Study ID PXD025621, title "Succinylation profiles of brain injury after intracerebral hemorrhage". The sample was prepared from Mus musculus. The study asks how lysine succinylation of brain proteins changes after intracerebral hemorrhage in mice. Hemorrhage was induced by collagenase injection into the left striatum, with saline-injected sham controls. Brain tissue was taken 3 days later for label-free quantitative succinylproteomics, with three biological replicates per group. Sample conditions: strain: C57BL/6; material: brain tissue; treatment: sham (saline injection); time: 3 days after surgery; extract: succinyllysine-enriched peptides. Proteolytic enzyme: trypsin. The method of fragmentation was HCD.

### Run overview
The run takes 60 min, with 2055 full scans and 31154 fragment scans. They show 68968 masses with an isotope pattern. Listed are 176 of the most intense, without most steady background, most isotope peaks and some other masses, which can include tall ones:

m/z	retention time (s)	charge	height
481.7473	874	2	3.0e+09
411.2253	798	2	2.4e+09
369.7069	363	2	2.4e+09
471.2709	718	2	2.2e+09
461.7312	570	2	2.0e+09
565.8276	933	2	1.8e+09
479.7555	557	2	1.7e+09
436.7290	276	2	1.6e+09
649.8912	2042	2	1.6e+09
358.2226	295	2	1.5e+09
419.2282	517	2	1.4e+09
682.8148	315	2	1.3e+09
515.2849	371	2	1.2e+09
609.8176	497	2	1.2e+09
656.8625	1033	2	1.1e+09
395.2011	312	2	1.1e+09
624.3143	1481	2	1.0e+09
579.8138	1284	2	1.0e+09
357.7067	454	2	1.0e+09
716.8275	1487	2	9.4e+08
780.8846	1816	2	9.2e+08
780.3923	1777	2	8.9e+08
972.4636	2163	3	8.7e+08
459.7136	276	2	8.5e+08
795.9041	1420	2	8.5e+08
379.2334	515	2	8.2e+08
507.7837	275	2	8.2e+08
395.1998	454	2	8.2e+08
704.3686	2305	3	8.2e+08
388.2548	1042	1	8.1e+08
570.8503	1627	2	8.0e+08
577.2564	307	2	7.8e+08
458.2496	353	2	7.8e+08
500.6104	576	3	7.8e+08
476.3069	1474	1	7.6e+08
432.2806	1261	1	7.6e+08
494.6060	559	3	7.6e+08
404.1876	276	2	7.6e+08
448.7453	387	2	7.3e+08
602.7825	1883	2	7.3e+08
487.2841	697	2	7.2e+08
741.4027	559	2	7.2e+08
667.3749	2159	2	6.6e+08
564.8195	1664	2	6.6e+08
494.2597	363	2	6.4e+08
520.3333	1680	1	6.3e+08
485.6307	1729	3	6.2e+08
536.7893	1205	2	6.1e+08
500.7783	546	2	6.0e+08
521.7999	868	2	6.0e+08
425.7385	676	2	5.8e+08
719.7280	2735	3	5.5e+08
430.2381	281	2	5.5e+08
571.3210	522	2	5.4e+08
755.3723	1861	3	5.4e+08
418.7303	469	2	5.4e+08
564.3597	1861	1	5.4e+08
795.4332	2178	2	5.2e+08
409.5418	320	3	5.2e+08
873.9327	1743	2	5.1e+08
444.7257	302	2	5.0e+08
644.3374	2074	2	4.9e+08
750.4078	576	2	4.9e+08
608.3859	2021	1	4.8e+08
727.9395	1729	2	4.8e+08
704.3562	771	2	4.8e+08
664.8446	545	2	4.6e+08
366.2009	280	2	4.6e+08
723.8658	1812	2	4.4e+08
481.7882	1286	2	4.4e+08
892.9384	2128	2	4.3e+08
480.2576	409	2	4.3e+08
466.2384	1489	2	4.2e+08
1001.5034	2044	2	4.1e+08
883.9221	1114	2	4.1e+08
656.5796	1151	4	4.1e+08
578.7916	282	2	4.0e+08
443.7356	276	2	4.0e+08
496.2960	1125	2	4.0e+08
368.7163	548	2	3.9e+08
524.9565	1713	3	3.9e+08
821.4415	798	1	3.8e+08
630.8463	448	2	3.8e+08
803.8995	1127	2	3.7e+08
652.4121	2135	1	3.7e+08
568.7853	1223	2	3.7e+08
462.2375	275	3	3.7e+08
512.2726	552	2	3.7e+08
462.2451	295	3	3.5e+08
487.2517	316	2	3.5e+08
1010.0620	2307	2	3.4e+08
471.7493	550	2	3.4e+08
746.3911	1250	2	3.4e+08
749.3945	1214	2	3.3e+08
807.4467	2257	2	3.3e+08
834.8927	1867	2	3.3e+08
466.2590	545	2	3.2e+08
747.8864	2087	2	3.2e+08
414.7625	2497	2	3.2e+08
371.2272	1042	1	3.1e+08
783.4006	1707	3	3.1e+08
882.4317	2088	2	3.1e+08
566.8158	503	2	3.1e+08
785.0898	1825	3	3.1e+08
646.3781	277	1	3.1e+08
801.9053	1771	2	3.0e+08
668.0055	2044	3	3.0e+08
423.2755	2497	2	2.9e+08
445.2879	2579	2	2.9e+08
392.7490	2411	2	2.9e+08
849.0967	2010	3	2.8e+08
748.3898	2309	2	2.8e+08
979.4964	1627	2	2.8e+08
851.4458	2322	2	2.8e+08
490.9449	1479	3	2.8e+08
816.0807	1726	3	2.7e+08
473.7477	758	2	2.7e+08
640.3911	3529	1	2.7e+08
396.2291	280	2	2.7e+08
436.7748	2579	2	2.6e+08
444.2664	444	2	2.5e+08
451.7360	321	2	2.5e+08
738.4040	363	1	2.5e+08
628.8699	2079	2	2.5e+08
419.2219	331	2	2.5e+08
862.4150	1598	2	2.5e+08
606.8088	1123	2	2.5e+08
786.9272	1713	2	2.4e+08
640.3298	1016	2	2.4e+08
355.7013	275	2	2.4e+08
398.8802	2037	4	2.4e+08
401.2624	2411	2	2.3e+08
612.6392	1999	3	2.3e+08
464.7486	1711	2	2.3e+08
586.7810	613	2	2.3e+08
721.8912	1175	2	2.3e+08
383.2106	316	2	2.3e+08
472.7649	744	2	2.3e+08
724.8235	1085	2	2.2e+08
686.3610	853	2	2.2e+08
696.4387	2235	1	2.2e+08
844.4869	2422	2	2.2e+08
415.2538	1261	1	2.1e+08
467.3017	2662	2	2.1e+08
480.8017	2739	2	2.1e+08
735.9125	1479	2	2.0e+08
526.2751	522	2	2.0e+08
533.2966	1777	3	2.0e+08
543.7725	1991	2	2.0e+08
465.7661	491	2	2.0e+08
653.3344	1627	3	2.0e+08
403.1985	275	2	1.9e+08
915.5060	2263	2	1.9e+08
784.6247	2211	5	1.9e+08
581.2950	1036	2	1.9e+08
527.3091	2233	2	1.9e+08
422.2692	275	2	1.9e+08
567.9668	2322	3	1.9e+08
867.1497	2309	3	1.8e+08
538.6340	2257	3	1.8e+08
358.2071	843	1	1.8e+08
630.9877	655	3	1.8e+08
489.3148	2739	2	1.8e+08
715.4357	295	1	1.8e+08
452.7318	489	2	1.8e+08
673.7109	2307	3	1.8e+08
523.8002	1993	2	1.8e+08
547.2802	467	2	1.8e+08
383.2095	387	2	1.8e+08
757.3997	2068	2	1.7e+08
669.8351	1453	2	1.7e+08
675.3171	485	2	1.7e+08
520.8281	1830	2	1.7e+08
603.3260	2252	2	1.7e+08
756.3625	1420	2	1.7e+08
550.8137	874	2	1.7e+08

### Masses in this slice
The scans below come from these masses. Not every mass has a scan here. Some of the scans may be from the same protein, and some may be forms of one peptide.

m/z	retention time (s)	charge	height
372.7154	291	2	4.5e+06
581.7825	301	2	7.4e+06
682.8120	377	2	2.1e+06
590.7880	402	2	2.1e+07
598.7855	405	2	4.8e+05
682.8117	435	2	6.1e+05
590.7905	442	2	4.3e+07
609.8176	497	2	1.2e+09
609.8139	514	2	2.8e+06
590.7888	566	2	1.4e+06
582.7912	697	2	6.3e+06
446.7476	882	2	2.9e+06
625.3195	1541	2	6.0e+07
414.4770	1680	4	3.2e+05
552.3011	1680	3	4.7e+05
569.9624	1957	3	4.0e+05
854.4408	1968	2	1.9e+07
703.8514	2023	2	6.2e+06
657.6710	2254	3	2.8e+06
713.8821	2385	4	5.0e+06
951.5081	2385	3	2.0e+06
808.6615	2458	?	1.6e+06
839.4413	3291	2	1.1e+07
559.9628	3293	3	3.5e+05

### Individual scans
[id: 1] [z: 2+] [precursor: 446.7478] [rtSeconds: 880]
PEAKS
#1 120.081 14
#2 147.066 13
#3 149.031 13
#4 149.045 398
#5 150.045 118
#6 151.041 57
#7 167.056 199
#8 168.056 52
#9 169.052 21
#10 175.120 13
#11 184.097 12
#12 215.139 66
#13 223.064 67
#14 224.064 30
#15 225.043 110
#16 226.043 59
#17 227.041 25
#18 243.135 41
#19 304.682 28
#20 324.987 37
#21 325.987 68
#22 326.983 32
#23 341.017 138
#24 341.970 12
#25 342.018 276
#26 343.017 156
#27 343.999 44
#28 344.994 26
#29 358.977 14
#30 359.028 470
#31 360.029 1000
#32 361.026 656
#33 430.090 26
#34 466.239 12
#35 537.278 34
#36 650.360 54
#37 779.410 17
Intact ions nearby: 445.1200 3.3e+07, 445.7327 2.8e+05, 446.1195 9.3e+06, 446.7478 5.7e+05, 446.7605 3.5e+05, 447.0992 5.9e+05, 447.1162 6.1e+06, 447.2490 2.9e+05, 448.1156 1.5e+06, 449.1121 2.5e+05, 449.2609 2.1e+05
Peak labels:
y1	175.120
a2	215.139
b2	243.135
y3	466.239
y4	537.278
y5	650.360
y6	779.410
Proposed peptides: {"LELAQYR": 0.80, "another sequence or form": 0.20}
Source protein: ATP synthase F(1) complex subunit alpha, mitochondrial (Atp5f1a, Q03265), if the peptide is right

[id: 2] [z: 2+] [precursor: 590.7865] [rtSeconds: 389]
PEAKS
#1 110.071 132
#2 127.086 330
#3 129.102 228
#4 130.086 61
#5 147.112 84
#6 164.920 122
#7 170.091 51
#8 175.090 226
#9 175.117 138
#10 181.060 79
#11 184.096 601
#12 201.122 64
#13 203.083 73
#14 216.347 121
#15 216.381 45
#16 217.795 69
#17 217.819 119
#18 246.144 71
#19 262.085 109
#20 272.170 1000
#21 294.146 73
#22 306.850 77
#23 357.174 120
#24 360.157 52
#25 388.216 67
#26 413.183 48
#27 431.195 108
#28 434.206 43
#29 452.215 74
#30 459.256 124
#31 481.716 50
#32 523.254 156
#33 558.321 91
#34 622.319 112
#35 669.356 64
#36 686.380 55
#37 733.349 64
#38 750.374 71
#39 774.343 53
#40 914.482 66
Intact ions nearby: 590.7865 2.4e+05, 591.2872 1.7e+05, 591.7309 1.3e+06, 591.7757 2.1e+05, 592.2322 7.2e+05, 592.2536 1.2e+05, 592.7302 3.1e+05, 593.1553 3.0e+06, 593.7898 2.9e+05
Peak labels:
y1-18	129.102
y1-17	130.086
y1	147.112
a2	175.090
b2	203.083
y2	294.146
y4-64	388.216
b3-18	413.183
b3	431.195
y4-18	434.206
y4	452.215
y5-64	459.256
y5	523.254
y6-64	558.321
y6	622.319
y7-64	686.380
y7-17	733.349
y7	750.374
Proposed peptides: {"AMK(+100.02)QVAGTM(+15.99)K": 0.99}
Source protein: ATP synthase F(1) complex subunit alpha, mitochondrial (Atp5f1a, Q03265)

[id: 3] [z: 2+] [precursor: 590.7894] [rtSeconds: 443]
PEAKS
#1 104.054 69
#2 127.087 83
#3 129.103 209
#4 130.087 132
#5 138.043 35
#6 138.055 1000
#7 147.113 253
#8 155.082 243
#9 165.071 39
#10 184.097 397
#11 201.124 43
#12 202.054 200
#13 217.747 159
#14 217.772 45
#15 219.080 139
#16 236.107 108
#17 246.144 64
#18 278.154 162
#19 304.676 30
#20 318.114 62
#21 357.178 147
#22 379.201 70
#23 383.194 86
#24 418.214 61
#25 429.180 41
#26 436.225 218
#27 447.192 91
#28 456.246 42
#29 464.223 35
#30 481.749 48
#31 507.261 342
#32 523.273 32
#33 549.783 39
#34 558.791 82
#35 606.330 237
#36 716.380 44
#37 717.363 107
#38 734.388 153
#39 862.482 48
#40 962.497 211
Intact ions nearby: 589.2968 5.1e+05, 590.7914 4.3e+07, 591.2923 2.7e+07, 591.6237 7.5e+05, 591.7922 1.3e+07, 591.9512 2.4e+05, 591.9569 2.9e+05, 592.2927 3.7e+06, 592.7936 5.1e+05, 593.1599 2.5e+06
Peak labels:
M immonium	104.054
y1-18	129.103
y1-17	130.087
y1	147.113
b2-64	155.082
b2	219.080
y2	278.154
int(K(+100.02)Q)	357.178
y3	379.201
b3-64	383.194
y4-18	418.214
b3-18	429.180
y4	436.225
b3	447.192
int(K(+100.02)QV)	456.246
y8^2	481.749
y5	507.261
p-64^2	558.791
y6	606.330
y7-18	716.380
y7-17	717.363
y7	734.388
y8	962.497
Proposed peptides: {"AM(+15.99)K(+100.02)QVAGTMK": 0.99}
Source protein: ATP synthase F(1) complex subunit alpha, mitochondrial (Atp5f1a, Q03265)

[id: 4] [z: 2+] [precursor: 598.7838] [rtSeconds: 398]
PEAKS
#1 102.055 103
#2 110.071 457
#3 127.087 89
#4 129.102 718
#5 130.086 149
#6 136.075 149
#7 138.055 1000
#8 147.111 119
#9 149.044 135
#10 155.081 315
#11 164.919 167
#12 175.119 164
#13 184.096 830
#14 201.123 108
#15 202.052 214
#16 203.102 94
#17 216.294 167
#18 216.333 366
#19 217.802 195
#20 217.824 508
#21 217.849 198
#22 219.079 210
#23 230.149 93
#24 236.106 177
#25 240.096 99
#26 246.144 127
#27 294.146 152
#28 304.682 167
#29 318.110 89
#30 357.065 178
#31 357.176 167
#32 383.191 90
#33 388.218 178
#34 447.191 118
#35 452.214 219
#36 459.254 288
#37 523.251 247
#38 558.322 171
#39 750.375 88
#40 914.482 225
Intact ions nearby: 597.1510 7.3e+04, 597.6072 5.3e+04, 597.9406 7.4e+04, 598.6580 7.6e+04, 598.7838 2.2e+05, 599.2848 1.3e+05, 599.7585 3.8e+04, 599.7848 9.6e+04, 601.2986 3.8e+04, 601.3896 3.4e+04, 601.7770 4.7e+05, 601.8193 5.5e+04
Compared with scan 3, the neutral mass is about 15.99 Da heavier. The peaks in common include that scan's b2, b3 and y1. Shifted by that mass: scan 3's y2 to 294.146, y4 to 452.214, y5 to 523.251, y7 to 750.375.
Peak labels:
y1-18	129.102
y1-17	130.086
y1	147.111
b2-64	155.081
b2	219.079
y2-64	230.149
y2	294.146
b3-64	383.191
y4-64	388.218
b3	447.191
y4	452.214
y5-64	459.254
y5	523.251
y6-64	558.322
y7	750.375
y8-64	914.482
Proposed peptides: {"AM(+15.99)K(+100.02)QVAGTM(+15.99)K": 0.90}
Source protein: ATP synthase F(1) complex subunit alpha, mitochondrial (Atp5f1a, Q03265)

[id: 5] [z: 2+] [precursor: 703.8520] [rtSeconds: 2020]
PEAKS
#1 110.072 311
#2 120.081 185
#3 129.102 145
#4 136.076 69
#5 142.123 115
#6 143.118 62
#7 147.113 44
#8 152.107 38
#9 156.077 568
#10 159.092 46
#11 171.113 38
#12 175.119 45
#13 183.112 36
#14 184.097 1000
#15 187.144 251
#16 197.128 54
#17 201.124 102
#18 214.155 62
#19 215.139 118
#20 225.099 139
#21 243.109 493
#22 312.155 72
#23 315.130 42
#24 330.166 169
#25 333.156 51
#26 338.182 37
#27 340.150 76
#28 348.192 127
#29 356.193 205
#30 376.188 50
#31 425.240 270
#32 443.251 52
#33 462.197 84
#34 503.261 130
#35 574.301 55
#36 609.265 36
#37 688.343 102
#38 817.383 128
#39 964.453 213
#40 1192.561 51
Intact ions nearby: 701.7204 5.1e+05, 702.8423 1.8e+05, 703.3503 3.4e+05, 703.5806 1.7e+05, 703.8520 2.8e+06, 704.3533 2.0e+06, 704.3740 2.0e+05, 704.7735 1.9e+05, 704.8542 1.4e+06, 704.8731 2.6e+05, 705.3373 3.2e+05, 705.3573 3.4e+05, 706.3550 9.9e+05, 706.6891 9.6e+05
Peak labels:
H immonium	110.072
F immonium	120.081
y1	156.077
int(LS-18)	183.112
a2	187.144
b2-18	197.128
int(LS)	201.124
b2	215.139
y2-18	225.099
y2	243.109
int(TK(+100.02)-18)	312.155
int(ENA)	315.130
int(TK(+100.02))	330.166
int(NAF)	333.156
y3-18	338.182
int(FLS)	348.192
y3	356.193
int(K(+100.02)F)	376.188
b3-18	425.240
b3	443.251
int(FENA)	462.197
y4	503.261
y5	574.301
y6	688.343
y7	817.383
y8	964.453
y9	1192.561
Proposed peptides: {"ITK(+100.02)FENAFLSH": 0.90}
Source protein: ATP synthase F(1) complex subunit alpha, mitochondrial (Atp5f1a, Q03265)

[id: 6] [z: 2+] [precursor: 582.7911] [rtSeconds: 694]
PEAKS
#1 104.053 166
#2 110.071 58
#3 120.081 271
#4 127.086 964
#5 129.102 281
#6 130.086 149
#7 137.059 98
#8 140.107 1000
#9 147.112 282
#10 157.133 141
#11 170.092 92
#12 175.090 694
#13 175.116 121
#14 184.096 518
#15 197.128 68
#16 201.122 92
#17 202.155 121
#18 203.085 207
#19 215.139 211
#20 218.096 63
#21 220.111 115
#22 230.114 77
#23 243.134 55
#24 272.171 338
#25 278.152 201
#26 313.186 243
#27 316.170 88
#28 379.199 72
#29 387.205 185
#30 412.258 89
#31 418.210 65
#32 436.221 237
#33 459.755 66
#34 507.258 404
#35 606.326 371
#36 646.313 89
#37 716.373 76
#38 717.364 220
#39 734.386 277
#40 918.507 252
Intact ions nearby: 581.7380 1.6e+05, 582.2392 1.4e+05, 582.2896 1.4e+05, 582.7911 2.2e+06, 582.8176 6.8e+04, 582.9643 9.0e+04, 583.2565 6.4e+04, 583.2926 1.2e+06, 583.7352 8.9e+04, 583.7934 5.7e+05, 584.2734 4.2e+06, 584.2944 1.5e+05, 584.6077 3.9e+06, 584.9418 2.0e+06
Against scan 2, the neutral mass is about 15.99 Da lighter. Recurring here: scan 2's b2 and y1. Moved by the same mass: scan 2's y2 to 278.152, y4 to 436.221, y5 to 507.258, y6 to 606.326, y7 to 734.386.
Peak labels:
M immonium	104.053
y1-18	129.102
y1-17	130.086
y1	147.112
a2	175.090
b2	203.085
int(AGT)	230.114
y2	278.152
y3	379.199
y4-18	418.210
y4	436.221
y5	507.258
y6	606.326
y7-18	716.373
y7-17	717.364
y7	734.386
Proposed peptides: {"AMK(+100.02)QVAGTMK": 0.99}
Source protein: ATP synthase F(1) complex subunit alpha, mitochondrial (Atp5f1a, Q03265)

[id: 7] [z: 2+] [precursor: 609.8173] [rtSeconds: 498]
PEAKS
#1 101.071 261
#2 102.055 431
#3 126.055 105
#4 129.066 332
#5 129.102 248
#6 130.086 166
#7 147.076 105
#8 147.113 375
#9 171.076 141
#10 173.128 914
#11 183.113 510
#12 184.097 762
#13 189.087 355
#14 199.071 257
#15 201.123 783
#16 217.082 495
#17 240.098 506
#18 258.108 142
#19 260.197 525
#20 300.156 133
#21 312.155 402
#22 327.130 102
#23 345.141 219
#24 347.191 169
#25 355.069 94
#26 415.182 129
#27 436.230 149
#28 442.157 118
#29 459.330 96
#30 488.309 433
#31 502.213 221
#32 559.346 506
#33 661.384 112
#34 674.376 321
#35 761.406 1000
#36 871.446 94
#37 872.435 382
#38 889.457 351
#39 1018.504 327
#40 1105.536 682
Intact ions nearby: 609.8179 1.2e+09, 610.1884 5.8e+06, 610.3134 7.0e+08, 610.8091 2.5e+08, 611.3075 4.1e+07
Peak labels:
Q immonium	101.071
E immonium	102.055
y1-18	129.102
y1-17	130.086
y1	147.113
a2	173.128
b2-18	183.113
int(SE-28)	189.087
int(SE-18)	199.071
b2	201.123
int(SE)	217.082
int(EQ-18)	240.098
int(EQ)	258.108
y2	260.197
int(AK(+100.02))	300.156
b3-18	312.155
int(SEQ-18)	327.130
int(SEQ)	345.141
int(DAK(+100.02))	415.182
y7-18^2	436.230
y3	488.309
int(SDAK(+100.02))	502.213
y4	559.346
y5	674.376
y6	761.406
y7-18	871.446
y7-17	872.435
y7	889.457
y8	1018.504
y9	1105.536
Proposed peptides: {"ISEQSDAK(+100.02)LK": 0.90}
Source protein: ATP synthase F(1) complex subunit alpha, mitochondrial (Atp5f1a, Q03265)

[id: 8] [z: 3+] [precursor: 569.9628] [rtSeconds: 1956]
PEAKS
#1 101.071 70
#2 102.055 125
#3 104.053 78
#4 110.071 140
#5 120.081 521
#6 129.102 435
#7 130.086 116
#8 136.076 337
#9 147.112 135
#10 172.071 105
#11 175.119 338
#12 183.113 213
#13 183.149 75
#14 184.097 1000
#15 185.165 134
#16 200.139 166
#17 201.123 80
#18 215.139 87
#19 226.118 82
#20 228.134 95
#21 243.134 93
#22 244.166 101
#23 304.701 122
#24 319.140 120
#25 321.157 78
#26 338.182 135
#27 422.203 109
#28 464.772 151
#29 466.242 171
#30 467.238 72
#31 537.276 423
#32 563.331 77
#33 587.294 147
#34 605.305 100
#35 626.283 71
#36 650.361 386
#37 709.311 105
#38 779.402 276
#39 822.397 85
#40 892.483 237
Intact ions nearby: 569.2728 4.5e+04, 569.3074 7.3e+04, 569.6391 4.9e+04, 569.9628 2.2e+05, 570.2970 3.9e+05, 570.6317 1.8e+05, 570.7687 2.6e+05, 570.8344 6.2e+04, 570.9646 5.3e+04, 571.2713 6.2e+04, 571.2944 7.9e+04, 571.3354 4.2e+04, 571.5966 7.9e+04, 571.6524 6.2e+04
Peak labels:
a1	101.071
E immonium	102.055
M immonium	104.053
Y immonium	136.076
y1	175.119
a2	200.139
b2	228.134
y2-17	321.157
y2	338.182
y3	466.242
y4	537.276
y5	650.361
y6	779.402
y7	892.483
Proposed peptides: {"QVAGTMK(+100.02)LELAQYR": 0.99}
Source protein: ATP synthase F(1) complex subunit alpha, mitochondrial (Atp5f1a, Q03265)

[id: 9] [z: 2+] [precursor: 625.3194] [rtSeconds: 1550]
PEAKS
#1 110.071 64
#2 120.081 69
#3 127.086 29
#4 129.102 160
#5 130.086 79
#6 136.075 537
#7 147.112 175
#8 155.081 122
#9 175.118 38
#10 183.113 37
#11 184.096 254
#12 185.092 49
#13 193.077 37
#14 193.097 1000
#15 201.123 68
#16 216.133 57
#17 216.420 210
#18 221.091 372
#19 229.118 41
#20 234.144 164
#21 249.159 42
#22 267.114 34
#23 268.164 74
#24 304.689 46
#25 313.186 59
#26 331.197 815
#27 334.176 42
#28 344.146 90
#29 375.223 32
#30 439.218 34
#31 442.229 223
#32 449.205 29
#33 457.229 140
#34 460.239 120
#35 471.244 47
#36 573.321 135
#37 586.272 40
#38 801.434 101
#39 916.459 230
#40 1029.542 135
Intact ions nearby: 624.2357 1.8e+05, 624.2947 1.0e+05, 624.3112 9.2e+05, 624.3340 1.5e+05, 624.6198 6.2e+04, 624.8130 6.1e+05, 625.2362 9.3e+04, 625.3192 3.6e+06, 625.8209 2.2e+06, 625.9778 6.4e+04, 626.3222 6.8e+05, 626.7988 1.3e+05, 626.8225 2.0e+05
Peak labels:
y1-18	129.102
y1-17	130.086
Y immonium	136.075
y1	147.112
int(PS)	185.092
a2	193.097
int(LD-28)	201.123
y2-18	216.133
b2	221.091
int(LD)	229.118
y2	234.144
y3-18	313.186
y3	331.197
b3	334.176
int(DK(+100.02))	344.146
y4-18	442.229
b4	449.205
int(LDK(+100.02))	457.229
y4	460.239
int(K(+100.02)LE)	471.244
y5	573.321
int(DK(+100.02)LE)	586.272
y6	801.434
y7	916.459
y8	1029.542
Proposed peptides: {"GYLDK(+100.02)LEPSK": 0.99}
Source protein: ATP synthase F(1) complex subunit alpha, mitochondrial (Atp5f1a, Q03265)

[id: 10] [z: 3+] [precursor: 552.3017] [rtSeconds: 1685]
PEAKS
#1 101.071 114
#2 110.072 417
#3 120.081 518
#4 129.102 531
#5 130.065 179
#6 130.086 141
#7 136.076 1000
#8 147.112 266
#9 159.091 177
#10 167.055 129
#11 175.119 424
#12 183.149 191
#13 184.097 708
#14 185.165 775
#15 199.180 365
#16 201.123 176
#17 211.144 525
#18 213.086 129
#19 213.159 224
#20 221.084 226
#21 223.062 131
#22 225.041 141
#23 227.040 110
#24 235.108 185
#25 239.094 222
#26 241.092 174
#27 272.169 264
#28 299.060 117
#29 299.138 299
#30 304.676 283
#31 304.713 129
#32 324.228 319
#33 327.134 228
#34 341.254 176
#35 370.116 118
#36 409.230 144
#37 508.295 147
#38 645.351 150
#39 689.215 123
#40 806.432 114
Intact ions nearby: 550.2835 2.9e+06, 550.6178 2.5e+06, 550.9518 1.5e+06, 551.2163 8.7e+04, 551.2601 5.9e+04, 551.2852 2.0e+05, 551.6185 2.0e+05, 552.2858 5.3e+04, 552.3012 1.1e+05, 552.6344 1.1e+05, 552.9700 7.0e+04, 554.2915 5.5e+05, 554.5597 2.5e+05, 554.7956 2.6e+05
Peak labels:
H immonium	110.072
Y immonium	136.076
y1	175.119
a2	185.165
b2	213.159
y2	272.169
y3	409.230
y4	508.295
y5	645.351
Proposed peptides: {"IVYYLMNIHVHPR": 0.99}
Source protein: 6-phosphofructo-2-kinase/fructose-2,6-bisphosphatase 2 (Pfkfb2, P70265)

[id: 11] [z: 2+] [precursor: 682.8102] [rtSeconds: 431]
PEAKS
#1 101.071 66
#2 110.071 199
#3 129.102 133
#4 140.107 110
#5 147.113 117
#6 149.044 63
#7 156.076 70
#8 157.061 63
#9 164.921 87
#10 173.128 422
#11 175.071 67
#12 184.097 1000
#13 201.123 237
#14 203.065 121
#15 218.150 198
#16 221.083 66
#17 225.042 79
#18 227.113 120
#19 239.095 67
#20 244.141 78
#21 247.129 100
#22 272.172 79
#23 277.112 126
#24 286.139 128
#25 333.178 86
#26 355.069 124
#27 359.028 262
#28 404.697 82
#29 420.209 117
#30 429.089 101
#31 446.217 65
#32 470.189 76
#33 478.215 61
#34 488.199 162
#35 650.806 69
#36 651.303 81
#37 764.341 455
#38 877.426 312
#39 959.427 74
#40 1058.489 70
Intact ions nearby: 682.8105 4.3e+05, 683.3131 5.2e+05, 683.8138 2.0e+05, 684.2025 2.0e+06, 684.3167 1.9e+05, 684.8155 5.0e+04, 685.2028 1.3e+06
Peak labels:
Q immonium	101.071
y1-18	129.102
y1	147.113
a2	175.071
y2-17	201.123
b2	203.065
y2	218.150
y3	333.178
y4	420.209
b4-18	470.189
b4	488.199
y7	764.341
y8	877.426
Proposed peptides: {"SDGK(+100.02)ISEQSDAK": 0.99}
Source protein: ATP synthase F(1) complex subunit alpha, mitochondrial (Atp5f1a, Q03265)

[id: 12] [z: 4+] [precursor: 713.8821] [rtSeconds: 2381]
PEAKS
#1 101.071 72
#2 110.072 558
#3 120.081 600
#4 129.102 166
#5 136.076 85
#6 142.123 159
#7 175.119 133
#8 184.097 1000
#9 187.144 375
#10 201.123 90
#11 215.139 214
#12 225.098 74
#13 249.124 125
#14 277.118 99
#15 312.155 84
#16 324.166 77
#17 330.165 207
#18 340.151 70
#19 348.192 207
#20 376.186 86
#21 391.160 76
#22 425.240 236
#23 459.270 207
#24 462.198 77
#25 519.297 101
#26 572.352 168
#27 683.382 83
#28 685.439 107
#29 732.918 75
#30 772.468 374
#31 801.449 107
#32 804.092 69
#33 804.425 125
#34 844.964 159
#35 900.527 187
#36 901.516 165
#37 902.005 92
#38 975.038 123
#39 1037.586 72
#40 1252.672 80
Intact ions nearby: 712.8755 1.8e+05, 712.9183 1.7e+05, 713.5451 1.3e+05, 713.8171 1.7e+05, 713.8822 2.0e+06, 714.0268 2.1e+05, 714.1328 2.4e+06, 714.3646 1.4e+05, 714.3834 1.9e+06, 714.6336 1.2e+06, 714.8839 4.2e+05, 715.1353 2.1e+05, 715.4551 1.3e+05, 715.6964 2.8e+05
Peak labels:
Q immonium	101.071
H immonium	110.072
F immonium	120.081
y1	175.119
a2	187.144
int(LS)	201.123
b2	215.139
int(SH)	225.098
int(FE-28)	249.124
int(FE)	277.118
int(TK(+100.02)-18)	312.155
int(SHV)	324.166
int(TK(+100.02))	330.165
int(FLS)	348.192
int(K(+100.02)F)	376.186
int(FEN)	391.160
b3-18	425.240
y4	459.270
int(FENA)	462.198
y9^2	519.297
y5	572.352
y12^2	683.382
y6	685.439
y13^2	732.918
y7	772.468
y14^2	801.449
y21^3	804.092
y21^3+i	804.425
y15^2	844.964
y8	900.527
y17^2	975.038
y9	1037.586
y11	1252.672
Proposed peptides: {"ITK(+100.02)FENAFLSHVISQHQSLLGNIR": 0.99}
Source protein: ATP synthase F(1) complex subunit alpha, mitochondrial (Atp5f1a, Q03265)

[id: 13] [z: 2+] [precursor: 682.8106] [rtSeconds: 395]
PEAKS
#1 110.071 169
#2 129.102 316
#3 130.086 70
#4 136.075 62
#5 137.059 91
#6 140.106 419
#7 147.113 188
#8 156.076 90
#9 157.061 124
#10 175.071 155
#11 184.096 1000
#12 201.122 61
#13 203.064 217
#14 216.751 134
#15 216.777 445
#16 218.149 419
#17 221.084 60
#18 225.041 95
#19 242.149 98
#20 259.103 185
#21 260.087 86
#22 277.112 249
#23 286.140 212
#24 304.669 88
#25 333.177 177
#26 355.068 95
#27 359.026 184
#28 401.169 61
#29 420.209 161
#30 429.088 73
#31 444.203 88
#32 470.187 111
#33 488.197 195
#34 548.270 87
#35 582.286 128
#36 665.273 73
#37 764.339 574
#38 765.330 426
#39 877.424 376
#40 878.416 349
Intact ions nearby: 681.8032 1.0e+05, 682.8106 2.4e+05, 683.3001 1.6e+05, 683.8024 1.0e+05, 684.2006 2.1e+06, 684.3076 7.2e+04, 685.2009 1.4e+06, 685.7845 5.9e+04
Same precursor as scan 11. Shared peaks include scan 11's b2, b4, y1, y2, y3, y4, y7 and y8.
Peak labels:
y1-18	129.102
y1-17	130.086
y1	147.113
a2	175.071
y2-17	201.122
b2	203.064
y2	218.149
b3	260.087
y3	333.177
int(DGK(+100.02))	401.169
y4	420.209
b4-18	470.187
b4	488.197
y5	548.270
y7	764.339
y8	877.424
Proposed peptides: {"SDGK(+100.02)ISEQSDAK": 0.99}
Source protein: ATP synthase F(1) complex subunit alpha, mitochondrial (Atp5f1a, Q03265)

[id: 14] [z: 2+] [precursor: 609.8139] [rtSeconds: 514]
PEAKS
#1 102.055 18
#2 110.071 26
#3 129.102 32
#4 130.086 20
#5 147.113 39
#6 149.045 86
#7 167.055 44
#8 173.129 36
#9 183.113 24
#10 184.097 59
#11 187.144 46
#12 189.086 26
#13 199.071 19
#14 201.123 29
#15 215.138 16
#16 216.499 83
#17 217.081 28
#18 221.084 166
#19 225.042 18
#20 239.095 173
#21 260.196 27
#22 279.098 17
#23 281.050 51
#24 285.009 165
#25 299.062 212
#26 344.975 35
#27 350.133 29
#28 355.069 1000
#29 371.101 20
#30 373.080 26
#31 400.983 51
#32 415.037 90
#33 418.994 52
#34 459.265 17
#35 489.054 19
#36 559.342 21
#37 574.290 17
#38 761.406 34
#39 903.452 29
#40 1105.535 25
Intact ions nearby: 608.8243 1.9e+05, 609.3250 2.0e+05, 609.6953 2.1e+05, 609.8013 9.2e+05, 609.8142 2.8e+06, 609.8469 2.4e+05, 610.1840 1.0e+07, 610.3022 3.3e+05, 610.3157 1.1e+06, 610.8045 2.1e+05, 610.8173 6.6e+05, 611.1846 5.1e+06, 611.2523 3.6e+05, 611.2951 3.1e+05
Same precursor as scan 7 and at about the same time. The peaks in common include that scan's b2, y1, y2, y4, y6 and y9.
Peak labels:
E immonium	102.055
y1-18	129.102
y1-17	130.086
y1	147.113
a2	173.129
b2-18	183.113
b2	201.123
y2	260.196
y4	559.342
y6	761.406
y9	1105.535
Proposed peptides: {"ISEQSDAK(+100.02)LK": 0.90}
Source protein: ATP synthase F(1) complex subunit alpha, mitochondrial (Atp5f1a, Q03265)

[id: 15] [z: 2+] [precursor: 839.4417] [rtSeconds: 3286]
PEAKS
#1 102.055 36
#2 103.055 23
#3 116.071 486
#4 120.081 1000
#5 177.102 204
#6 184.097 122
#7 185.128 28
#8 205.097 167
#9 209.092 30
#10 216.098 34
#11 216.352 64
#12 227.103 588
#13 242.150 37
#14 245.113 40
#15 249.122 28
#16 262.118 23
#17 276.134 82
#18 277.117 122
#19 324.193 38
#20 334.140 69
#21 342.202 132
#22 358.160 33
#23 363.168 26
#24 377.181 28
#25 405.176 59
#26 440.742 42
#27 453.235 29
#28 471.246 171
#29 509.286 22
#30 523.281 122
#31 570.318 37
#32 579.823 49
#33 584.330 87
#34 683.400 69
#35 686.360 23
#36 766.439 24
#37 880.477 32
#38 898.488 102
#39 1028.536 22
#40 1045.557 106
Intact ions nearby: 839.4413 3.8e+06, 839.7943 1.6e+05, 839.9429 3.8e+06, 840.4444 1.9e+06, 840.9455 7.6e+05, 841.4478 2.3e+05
Peak labels:
E immonium	102.055
y1	116.071
F immonium	120.081
int(GF-28)	177.102
int(LA)	185.128
int(GF)	205.097
int(TN)	216.098
y2-18	227.103
int(LAG)	242.150
y2	245.113
int(FE-28)	249.122
int(NF)	262.118
int(AGF)	276.134
int(FE)	277.117
b2-18	324.193
int(GFE)	334.140
b2	342.202
int(K(+100.02)E)	358.160
int(TNF)	363.168
int(AGFE)	405.176
b7-18^2	440.742
b3-18	453.235
b3	471.246
b8^2	523.281
int(K(+100.02)EIV)	570.318
b9^2	579.823
b4	584.330
b5	683.400
b6-18	766.439
b7-18	880.477
b7	898.488
b8-17	1028.536
b8	1045.557
Proposed peptides: {"LK(+100.02)EIVTNFLAGFEP": 0.99}
Source protein: ATP synthase F(1) complex subunit alpha, mitochondrial (Atp5f1a, Q03265)

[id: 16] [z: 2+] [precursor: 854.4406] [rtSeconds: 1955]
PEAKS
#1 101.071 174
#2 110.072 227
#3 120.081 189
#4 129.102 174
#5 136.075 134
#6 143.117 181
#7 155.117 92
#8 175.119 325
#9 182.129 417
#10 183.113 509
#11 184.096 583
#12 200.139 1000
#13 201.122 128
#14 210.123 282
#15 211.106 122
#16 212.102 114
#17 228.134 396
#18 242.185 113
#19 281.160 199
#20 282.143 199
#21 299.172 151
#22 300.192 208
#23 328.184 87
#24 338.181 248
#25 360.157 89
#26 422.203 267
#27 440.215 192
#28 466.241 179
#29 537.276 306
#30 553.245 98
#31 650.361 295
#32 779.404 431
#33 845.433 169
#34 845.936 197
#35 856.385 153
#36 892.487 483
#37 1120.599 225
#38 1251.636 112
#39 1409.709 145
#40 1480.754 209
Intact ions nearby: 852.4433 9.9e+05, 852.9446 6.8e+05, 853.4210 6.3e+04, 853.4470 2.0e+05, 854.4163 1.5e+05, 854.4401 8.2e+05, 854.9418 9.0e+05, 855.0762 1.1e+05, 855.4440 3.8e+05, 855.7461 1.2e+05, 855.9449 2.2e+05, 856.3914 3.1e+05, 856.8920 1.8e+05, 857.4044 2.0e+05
Same neutral mass as scan 8, at another charge and at about the same time. The peaks in common include that scan's b2, y1, y2, y3, y4, y5, y6 and y7.
Peak labels:
a1	101.071
Y immonium	136.075
y1	175.119
a2	200.139
b2-18	210.123
b2-17	211.106
b2	228.134
b3-18	281.160
b3-17	282.143
b3	299.172
y2	338.181
int(MK(+100.02))	360.157
b5-17	440.215
y3	466.241
y4	537.276
y5	650.361
y6	779.404
p-18^2	845.433
p-18^2+i	845.936
y7	892.487
y8	1120.599
y9	1251.636
y11	1409.709
y12	1480.754
Proposed peptides: {"QVAGTMK(+100.02)LELAQYR": 0.99}
Source protein: ATP synthase F(1) complex subunit alpha, mitochondrial (Atp5f1a, Q03265)

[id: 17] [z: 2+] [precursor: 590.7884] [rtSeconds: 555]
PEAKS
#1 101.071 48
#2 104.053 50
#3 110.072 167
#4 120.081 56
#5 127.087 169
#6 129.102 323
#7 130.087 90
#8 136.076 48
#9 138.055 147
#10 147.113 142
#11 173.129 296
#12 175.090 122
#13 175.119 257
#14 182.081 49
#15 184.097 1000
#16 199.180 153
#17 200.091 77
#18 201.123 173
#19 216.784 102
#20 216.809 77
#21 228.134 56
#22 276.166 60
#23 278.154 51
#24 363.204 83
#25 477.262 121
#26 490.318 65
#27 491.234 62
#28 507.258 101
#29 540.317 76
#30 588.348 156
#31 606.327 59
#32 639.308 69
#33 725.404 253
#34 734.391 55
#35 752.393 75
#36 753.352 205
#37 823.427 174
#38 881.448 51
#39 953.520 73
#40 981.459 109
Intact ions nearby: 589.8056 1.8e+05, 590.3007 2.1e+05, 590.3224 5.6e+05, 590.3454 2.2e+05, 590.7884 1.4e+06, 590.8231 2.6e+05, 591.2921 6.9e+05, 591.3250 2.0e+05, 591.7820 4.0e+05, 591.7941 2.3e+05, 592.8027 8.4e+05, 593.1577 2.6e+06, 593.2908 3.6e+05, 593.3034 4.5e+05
The same precursor as scan 3, but 2 min later. Recurring here: that scan's y1, y2, y5, y6 and y7.
Peak labels:
Q immonium	101.071
M immonium	104.053
y1-18	129.102
y1-17	130.087
y1	147.113
y2	278.154
y5	507.258
y6	606.327
y7	734.391
Proposed peptides: {"AM(+15.99)K(+100.02)QVAGTMK": 0.90}
Source protein: ATP synthase F(1) complex subunit alpha, mitochondrial (Atp5f1a, Q03265)

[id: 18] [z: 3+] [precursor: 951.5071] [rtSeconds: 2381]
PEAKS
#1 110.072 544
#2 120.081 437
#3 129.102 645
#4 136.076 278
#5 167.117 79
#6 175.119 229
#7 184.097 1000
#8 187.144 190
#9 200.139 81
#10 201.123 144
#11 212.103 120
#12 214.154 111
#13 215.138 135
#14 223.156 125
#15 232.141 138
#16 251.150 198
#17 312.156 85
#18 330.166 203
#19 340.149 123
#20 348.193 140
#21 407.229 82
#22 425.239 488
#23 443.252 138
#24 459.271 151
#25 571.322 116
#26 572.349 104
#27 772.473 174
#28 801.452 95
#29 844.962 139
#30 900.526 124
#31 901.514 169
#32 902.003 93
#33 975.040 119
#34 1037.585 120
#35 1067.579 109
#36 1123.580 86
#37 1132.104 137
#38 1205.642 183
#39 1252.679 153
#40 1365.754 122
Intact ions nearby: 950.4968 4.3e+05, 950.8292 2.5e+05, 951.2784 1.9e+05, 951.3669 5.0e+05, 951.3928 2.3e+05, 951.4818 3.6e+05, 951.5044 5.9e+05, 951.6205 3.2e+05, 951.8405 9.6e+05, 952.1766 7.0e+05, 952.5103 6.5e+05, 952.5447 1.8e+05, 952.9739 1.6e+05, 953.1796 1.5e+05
Same neutral mass as scan 12, in a different charge state and at about the same time. Shared peaks include scan 12's y5, y7, y8, y9, y11, y14^2, y15^2 and y17^2.
Peak labels:
H immonium	110.072
F immonium	120.081
y1	175.119
a2	187.144
int(LS)	201.123
b2	215.138
int(TK(+100.02)-18)	312.156
int(TK(+100.02))	330.166
int(FLS)	348.193
b3-18	425.239
b3	443.252
y4	459.271
y5	572.349
y7	772.473
y14^2	801.452
y15^2	844.962
y8	900.526
y16^2	901.514
y17^2	975.040
y9	1037.585
y19^2	1067.579
y20-17^2	1123.580
y20^2	1132.104
y21^2	1205.642
y11	1252.679
y12	1365.754
Proposed peptides: {"ITK(+100.02)FENAFLSHVISQHQSLLGNIR": 0.99}
Source protein: ATP synthase F(1) complex subunit alpha, mitochondrial (Atp5f1a, Q03265)

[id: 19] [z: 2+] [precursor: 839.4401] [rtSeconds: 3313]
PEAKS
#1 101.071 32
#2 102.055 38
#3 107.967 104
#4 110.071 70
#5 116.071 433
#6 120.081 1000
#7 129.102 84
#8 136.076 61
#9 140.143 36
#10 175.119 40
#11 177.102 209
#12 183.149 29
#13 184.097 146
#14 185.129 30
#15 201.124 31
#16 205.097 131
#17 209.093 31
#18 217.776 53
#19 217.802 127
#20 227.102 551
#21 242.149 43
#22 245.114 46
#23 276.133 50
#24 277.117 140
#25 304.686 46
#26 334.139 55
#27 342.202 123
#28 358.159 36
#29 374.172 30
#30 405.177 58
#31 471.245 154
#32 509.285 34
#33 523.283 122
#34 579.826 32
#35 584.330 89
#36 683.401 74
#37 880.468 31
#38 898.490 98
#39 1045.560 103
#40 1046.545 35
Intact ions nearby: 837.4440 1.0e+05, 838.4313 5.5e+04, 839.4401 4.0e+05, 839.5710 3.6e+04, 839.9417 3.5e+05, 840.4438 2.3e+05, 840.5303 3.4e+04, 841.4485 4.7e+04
Same precursor as scan 15 and at about the same time. Recurring here: that scan's b4, b5, b7, b8, b8^2, b9^2, y1 and y2.
Peak labels:
E immonium	102.055
y1	116.071
F immonium	120.081
int(GF-28)	177.102
int(LA)	185.129
int(VT)	201.124
int(GF)	205.097
y2-18	227.102
int(LAG)	242.149
y2	245.114
int(AGF)	276.133
int(FE)	277.117
int(GFE)	334.139
b2	342.202
int(K(+100.02)E)	358.159
y3-18	374.172
int(AGFE)	405.177
b3	471.245
b8^2	523.283
b9^2	579.826
b4	584.330
b5	683.401
b7	898.490
b8	1045.560
Proposed peptides: {"LK(+100.02)EIVTNFLAGFEP": 0.99}
Source protein: ATP synthase F(1) complex subunit alpha, mitochondrial (Atp5f1a, Q03265)

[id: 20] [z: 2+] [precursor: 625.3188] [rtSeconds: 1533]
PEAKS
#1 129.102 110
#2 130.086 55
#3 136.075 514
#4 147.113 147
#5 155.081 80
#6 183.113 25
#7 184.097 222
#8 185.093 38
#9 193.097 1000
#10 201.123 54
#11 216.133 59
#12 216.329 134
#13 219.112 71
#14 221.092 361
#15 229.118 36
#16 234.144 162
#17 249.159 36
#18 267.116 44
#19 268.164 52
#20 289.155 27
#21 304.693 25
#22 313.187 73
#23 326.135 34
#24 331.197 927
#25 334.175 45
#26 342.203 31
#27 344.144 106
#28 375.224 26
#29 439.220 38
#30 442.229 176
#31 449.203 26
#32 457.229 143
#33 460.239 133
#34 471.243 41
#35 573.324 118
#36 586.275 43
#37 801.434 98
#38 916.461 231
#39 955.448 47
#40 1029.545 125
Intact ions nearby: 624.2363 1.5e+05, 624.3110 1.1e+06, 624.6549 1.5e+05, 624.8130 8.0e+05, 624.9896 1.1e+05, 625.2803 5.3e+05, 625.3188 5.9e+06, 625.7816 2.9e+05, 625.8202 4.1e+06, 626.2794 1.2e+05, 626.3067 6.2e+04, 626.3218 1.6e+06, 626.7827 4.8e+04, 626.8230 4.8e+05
Same precursor as scan 9 and at about the same time. Shared peaks include scan 9's y1, y2, y3, y4, y5, y6, y7 and y8.
Peak labels:
y1-18	129.102
y1-17	130.086
Y immonium	136.075
y1	147.113
int(PS)	185.093
a2	193.097
int(LD-28)	201.123
y2-18	216.133
b2	221.092
int(LD)	229.118
y2	234.144
y3-18	313.187
y3	331.197
b3	334.175
int(K(+100.02)L)	342.203
int(DK(+100.02))	344.144
y4-18	442.229
b4	449.203
int(LDK(+100.02))	457.229
y4	460.239
int(K(+100.02)LE)	471.243
y5	573.324
int(DK(+100.02)LE)	586.275
y6	801.434
y7	916.461
y8	1029.545
Proposed peptides: {"GYLDK(+100.02)LEPSK": 0.99}
Source protein: ATP synthase F(1) complex subunit alpha, mitochondrial (Atp5f1a, Q03265)

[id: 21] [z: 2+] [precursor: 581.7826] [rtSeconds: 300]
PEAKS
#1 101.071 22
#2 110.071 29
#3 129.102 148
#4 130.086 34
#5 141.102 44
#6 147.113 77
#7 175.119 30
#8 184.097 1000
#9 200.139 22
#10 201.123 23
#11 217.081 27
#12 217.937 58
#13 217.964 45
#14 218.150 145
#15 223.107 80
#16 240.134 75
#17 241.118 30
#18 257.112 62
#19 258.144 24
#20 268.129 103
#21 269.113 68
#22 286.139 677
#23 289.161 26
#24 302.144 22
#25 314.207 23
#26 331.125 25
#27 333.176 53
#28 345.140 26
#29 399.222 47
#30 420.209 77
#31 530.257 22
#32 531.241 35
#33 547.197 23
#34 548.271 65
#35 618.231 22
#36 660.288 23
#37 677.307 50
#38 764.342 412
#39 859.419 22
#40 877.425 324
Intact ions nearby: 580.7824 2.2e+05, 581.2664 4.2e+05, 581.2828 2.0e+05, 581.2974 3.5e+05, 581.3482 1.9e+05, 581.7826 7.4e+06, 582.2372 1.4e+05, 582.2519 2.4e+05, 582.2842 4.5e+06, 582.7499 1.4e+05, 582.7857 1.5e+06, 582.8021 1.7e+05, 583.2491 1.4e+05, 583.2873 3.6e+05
Relative to scan 11, the neutral mass is about 202.06 Da lighter. Shared peaks include scan 11's y1, y2, y3, y4, y7 and y8. Moved by the same mass: that scan's b4 to 286.139 (b2 here).
Peak labels:
Q immonium	101.071
y1-18	129.102
y1-17	130.086
y1	147.113
y2-18	200.139
y2-17	201.123
int(SE)	217.081
y2	218.150
a2	258.144
b2-18	268.129
b2-17	269.113
b2	286.139
int(QSD)	331.125
y3	333.176
int(SEQ)	345.140
b3	399.222
y4	420.209
y5-18	530.257
y5-17	531.241
y5	548.271
y6-17	660.288
y6	677.307
y7	764.342
y8-18	859.419
y8	877.425
Proposed peptides: {"GK(+100.02)ISEQSDAK": 0.90}
Source protein: ATP synthase F(1) complex subunit alpha, mitochondrial (Atp5f1a, Q03265)

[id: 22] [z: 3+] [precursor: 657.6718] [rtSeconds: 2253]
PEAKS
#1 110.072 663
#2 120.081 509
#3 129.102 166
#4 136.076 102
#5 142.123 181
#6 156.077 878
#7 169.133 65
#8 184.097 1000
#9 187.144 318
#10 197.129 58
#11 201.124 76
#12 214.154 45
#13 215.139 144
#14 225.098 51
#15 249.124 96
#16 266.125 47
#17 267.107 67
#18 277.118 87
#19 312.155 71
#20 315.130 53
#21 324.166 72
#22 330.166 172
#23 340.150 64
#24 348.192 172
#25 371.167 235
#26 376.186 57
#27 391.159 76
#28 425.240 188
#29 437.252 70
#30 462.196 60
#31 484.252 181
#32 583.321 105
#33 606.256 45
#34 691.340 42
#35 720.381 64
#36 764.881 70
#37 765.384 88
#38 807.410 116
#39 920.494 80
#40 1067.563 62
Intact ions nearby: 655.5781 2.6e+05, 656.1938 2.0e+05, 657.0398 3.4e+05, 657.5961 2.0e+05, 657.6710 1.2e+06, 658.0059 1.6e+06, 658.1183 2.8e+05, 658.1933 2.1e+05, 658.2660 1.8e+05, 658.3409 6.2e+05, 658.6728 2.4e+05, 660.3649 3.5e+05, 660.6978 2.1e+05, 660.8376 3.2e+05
Compared with scan 5, this peptide measures about 564.30 Da heavier. Recurring here: scan 5's b2 and y1. Shifted by that mass: scan 5's y2 to 807.410 (y7 here), y3 to 920.494 (y8 here), y4 to 1067.563 (y9 here).
Peak labels:
H immonium	110.072
F immonium	120.081
y1	156.077
a2	187.144
b2-18	197.129
int(LS)	201.124
b2	215.139
int(SH)	225.098
int(FE-28)	249.124
y2-18	266.125
y2-17	267.107
int(FE)	277.118
int(TK(+100.02)-18)	312.155
int(ENA)	315.130
int(SHV)	324.166
int(TK(+100.02))	330.166
int(FLS)	348.192
y3	371.167
int(K(+100.02)F)	376.186
int(FEN)	391.159
b3-18	425.240
int(LSHV)	437.252
int(FENA)	462.196
y4	484.252
y5	583.321
y12^2	691.340
y6	720.381
y13^2	764.881
y13^2+i	765.384
y7	807.410
y8	920.494
y9	1067.563
Proposed peptides: {"ITK(+100.02)FENAFLSHVISQH": 0.90}
Source protein: ATP synthase F(1) complex subunit alpha, mitochondrial (Atp5f1a, Q03265)

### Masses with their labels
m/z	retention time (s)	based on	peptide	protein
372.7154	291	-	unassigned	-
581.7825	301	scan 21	GK(+100.02)ISEQSDAK	Atp5f1a
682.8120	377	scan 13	SDGK(+100.02)ISEQSDAK	Atp5f1a
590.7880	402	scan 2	AMK(+100.02)QVAGTM(+15.99)K	Atp5f1a
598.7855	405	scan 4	AM(+15.99)K(+100.02)QVAGTM(+15.99)K	Atp5f1a
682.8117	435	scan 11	SDGK(+100.02)ISEQSDAK	Atp5f1a
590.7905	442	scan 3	AM(+15.99)K(+100.02)QVAGTMK	Atp5f1a
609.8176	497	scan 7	ISEQSDAK(+100.02)LK	Atp5f1a
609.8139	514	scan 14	ISEQSDAK(+100.02)LK	Atp5f1a
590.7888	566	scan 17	AM(+15.99)K(+100.02)QVAGTMK	Atp5f1a
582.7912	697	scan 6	AMK(+100.02)QVAGTMK	Atp5f1a
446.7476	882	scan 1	LELAQYR (uncertain)	Atp5f1a, if the peptide is right
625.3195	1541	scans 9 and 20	GYLDK(+100.02)LEPSK	Atp5f1a
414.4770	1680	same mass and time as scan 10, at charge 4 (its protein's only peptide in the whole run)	IVYYLMNIHVHPR	Pfkfb2 (rests on one peptide)
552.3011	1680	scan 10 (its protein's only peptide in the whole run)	IVYYLMNIHVHPR	Pfkfb2 (rests on one peptide)
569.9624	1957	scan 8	QVAGTMK(+100.02)LELAQYR	Atp5f1a
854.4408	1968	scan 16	QVAGTMK(+100.02)LELAQYR	Atp5f1a
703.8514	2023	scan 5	ITK(+100.02)FENAFLSH	Atp5f1a
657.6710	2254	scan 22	ITK(+100.02)FENAFLSHVISQH	Atp5f1a
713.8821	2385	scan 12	ITK(+100.02)FENAFLSHVISQHQSLLGNIR	Atp5f1a
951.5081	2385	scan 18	ITK(+100.02)FENAFLSHVISQHQSLLGNIR	Atp5f1a
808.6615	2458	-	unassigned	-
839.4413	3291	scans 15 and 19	LK(+100.02)EIVTNFLAGFEP	Atp5f1a
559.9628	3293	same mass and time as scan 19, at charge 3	LK(+100.02)EIVTNFLAGFEP	Atp5f1a

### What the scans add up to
- Scans 2, 3, 4, 5, 6, 7, 8, 9, 11, 12, 13, 14, 15, 16, 17, 18, 19, 20, 21 and 22: 10 peptides of ATP synthase F(1) complex subunit alpha, mitochondrial (Atp5f1a, Q03265). These scans cover residues 425-441 and 494-553 of its 553 residues. Scan 1 may belong here too.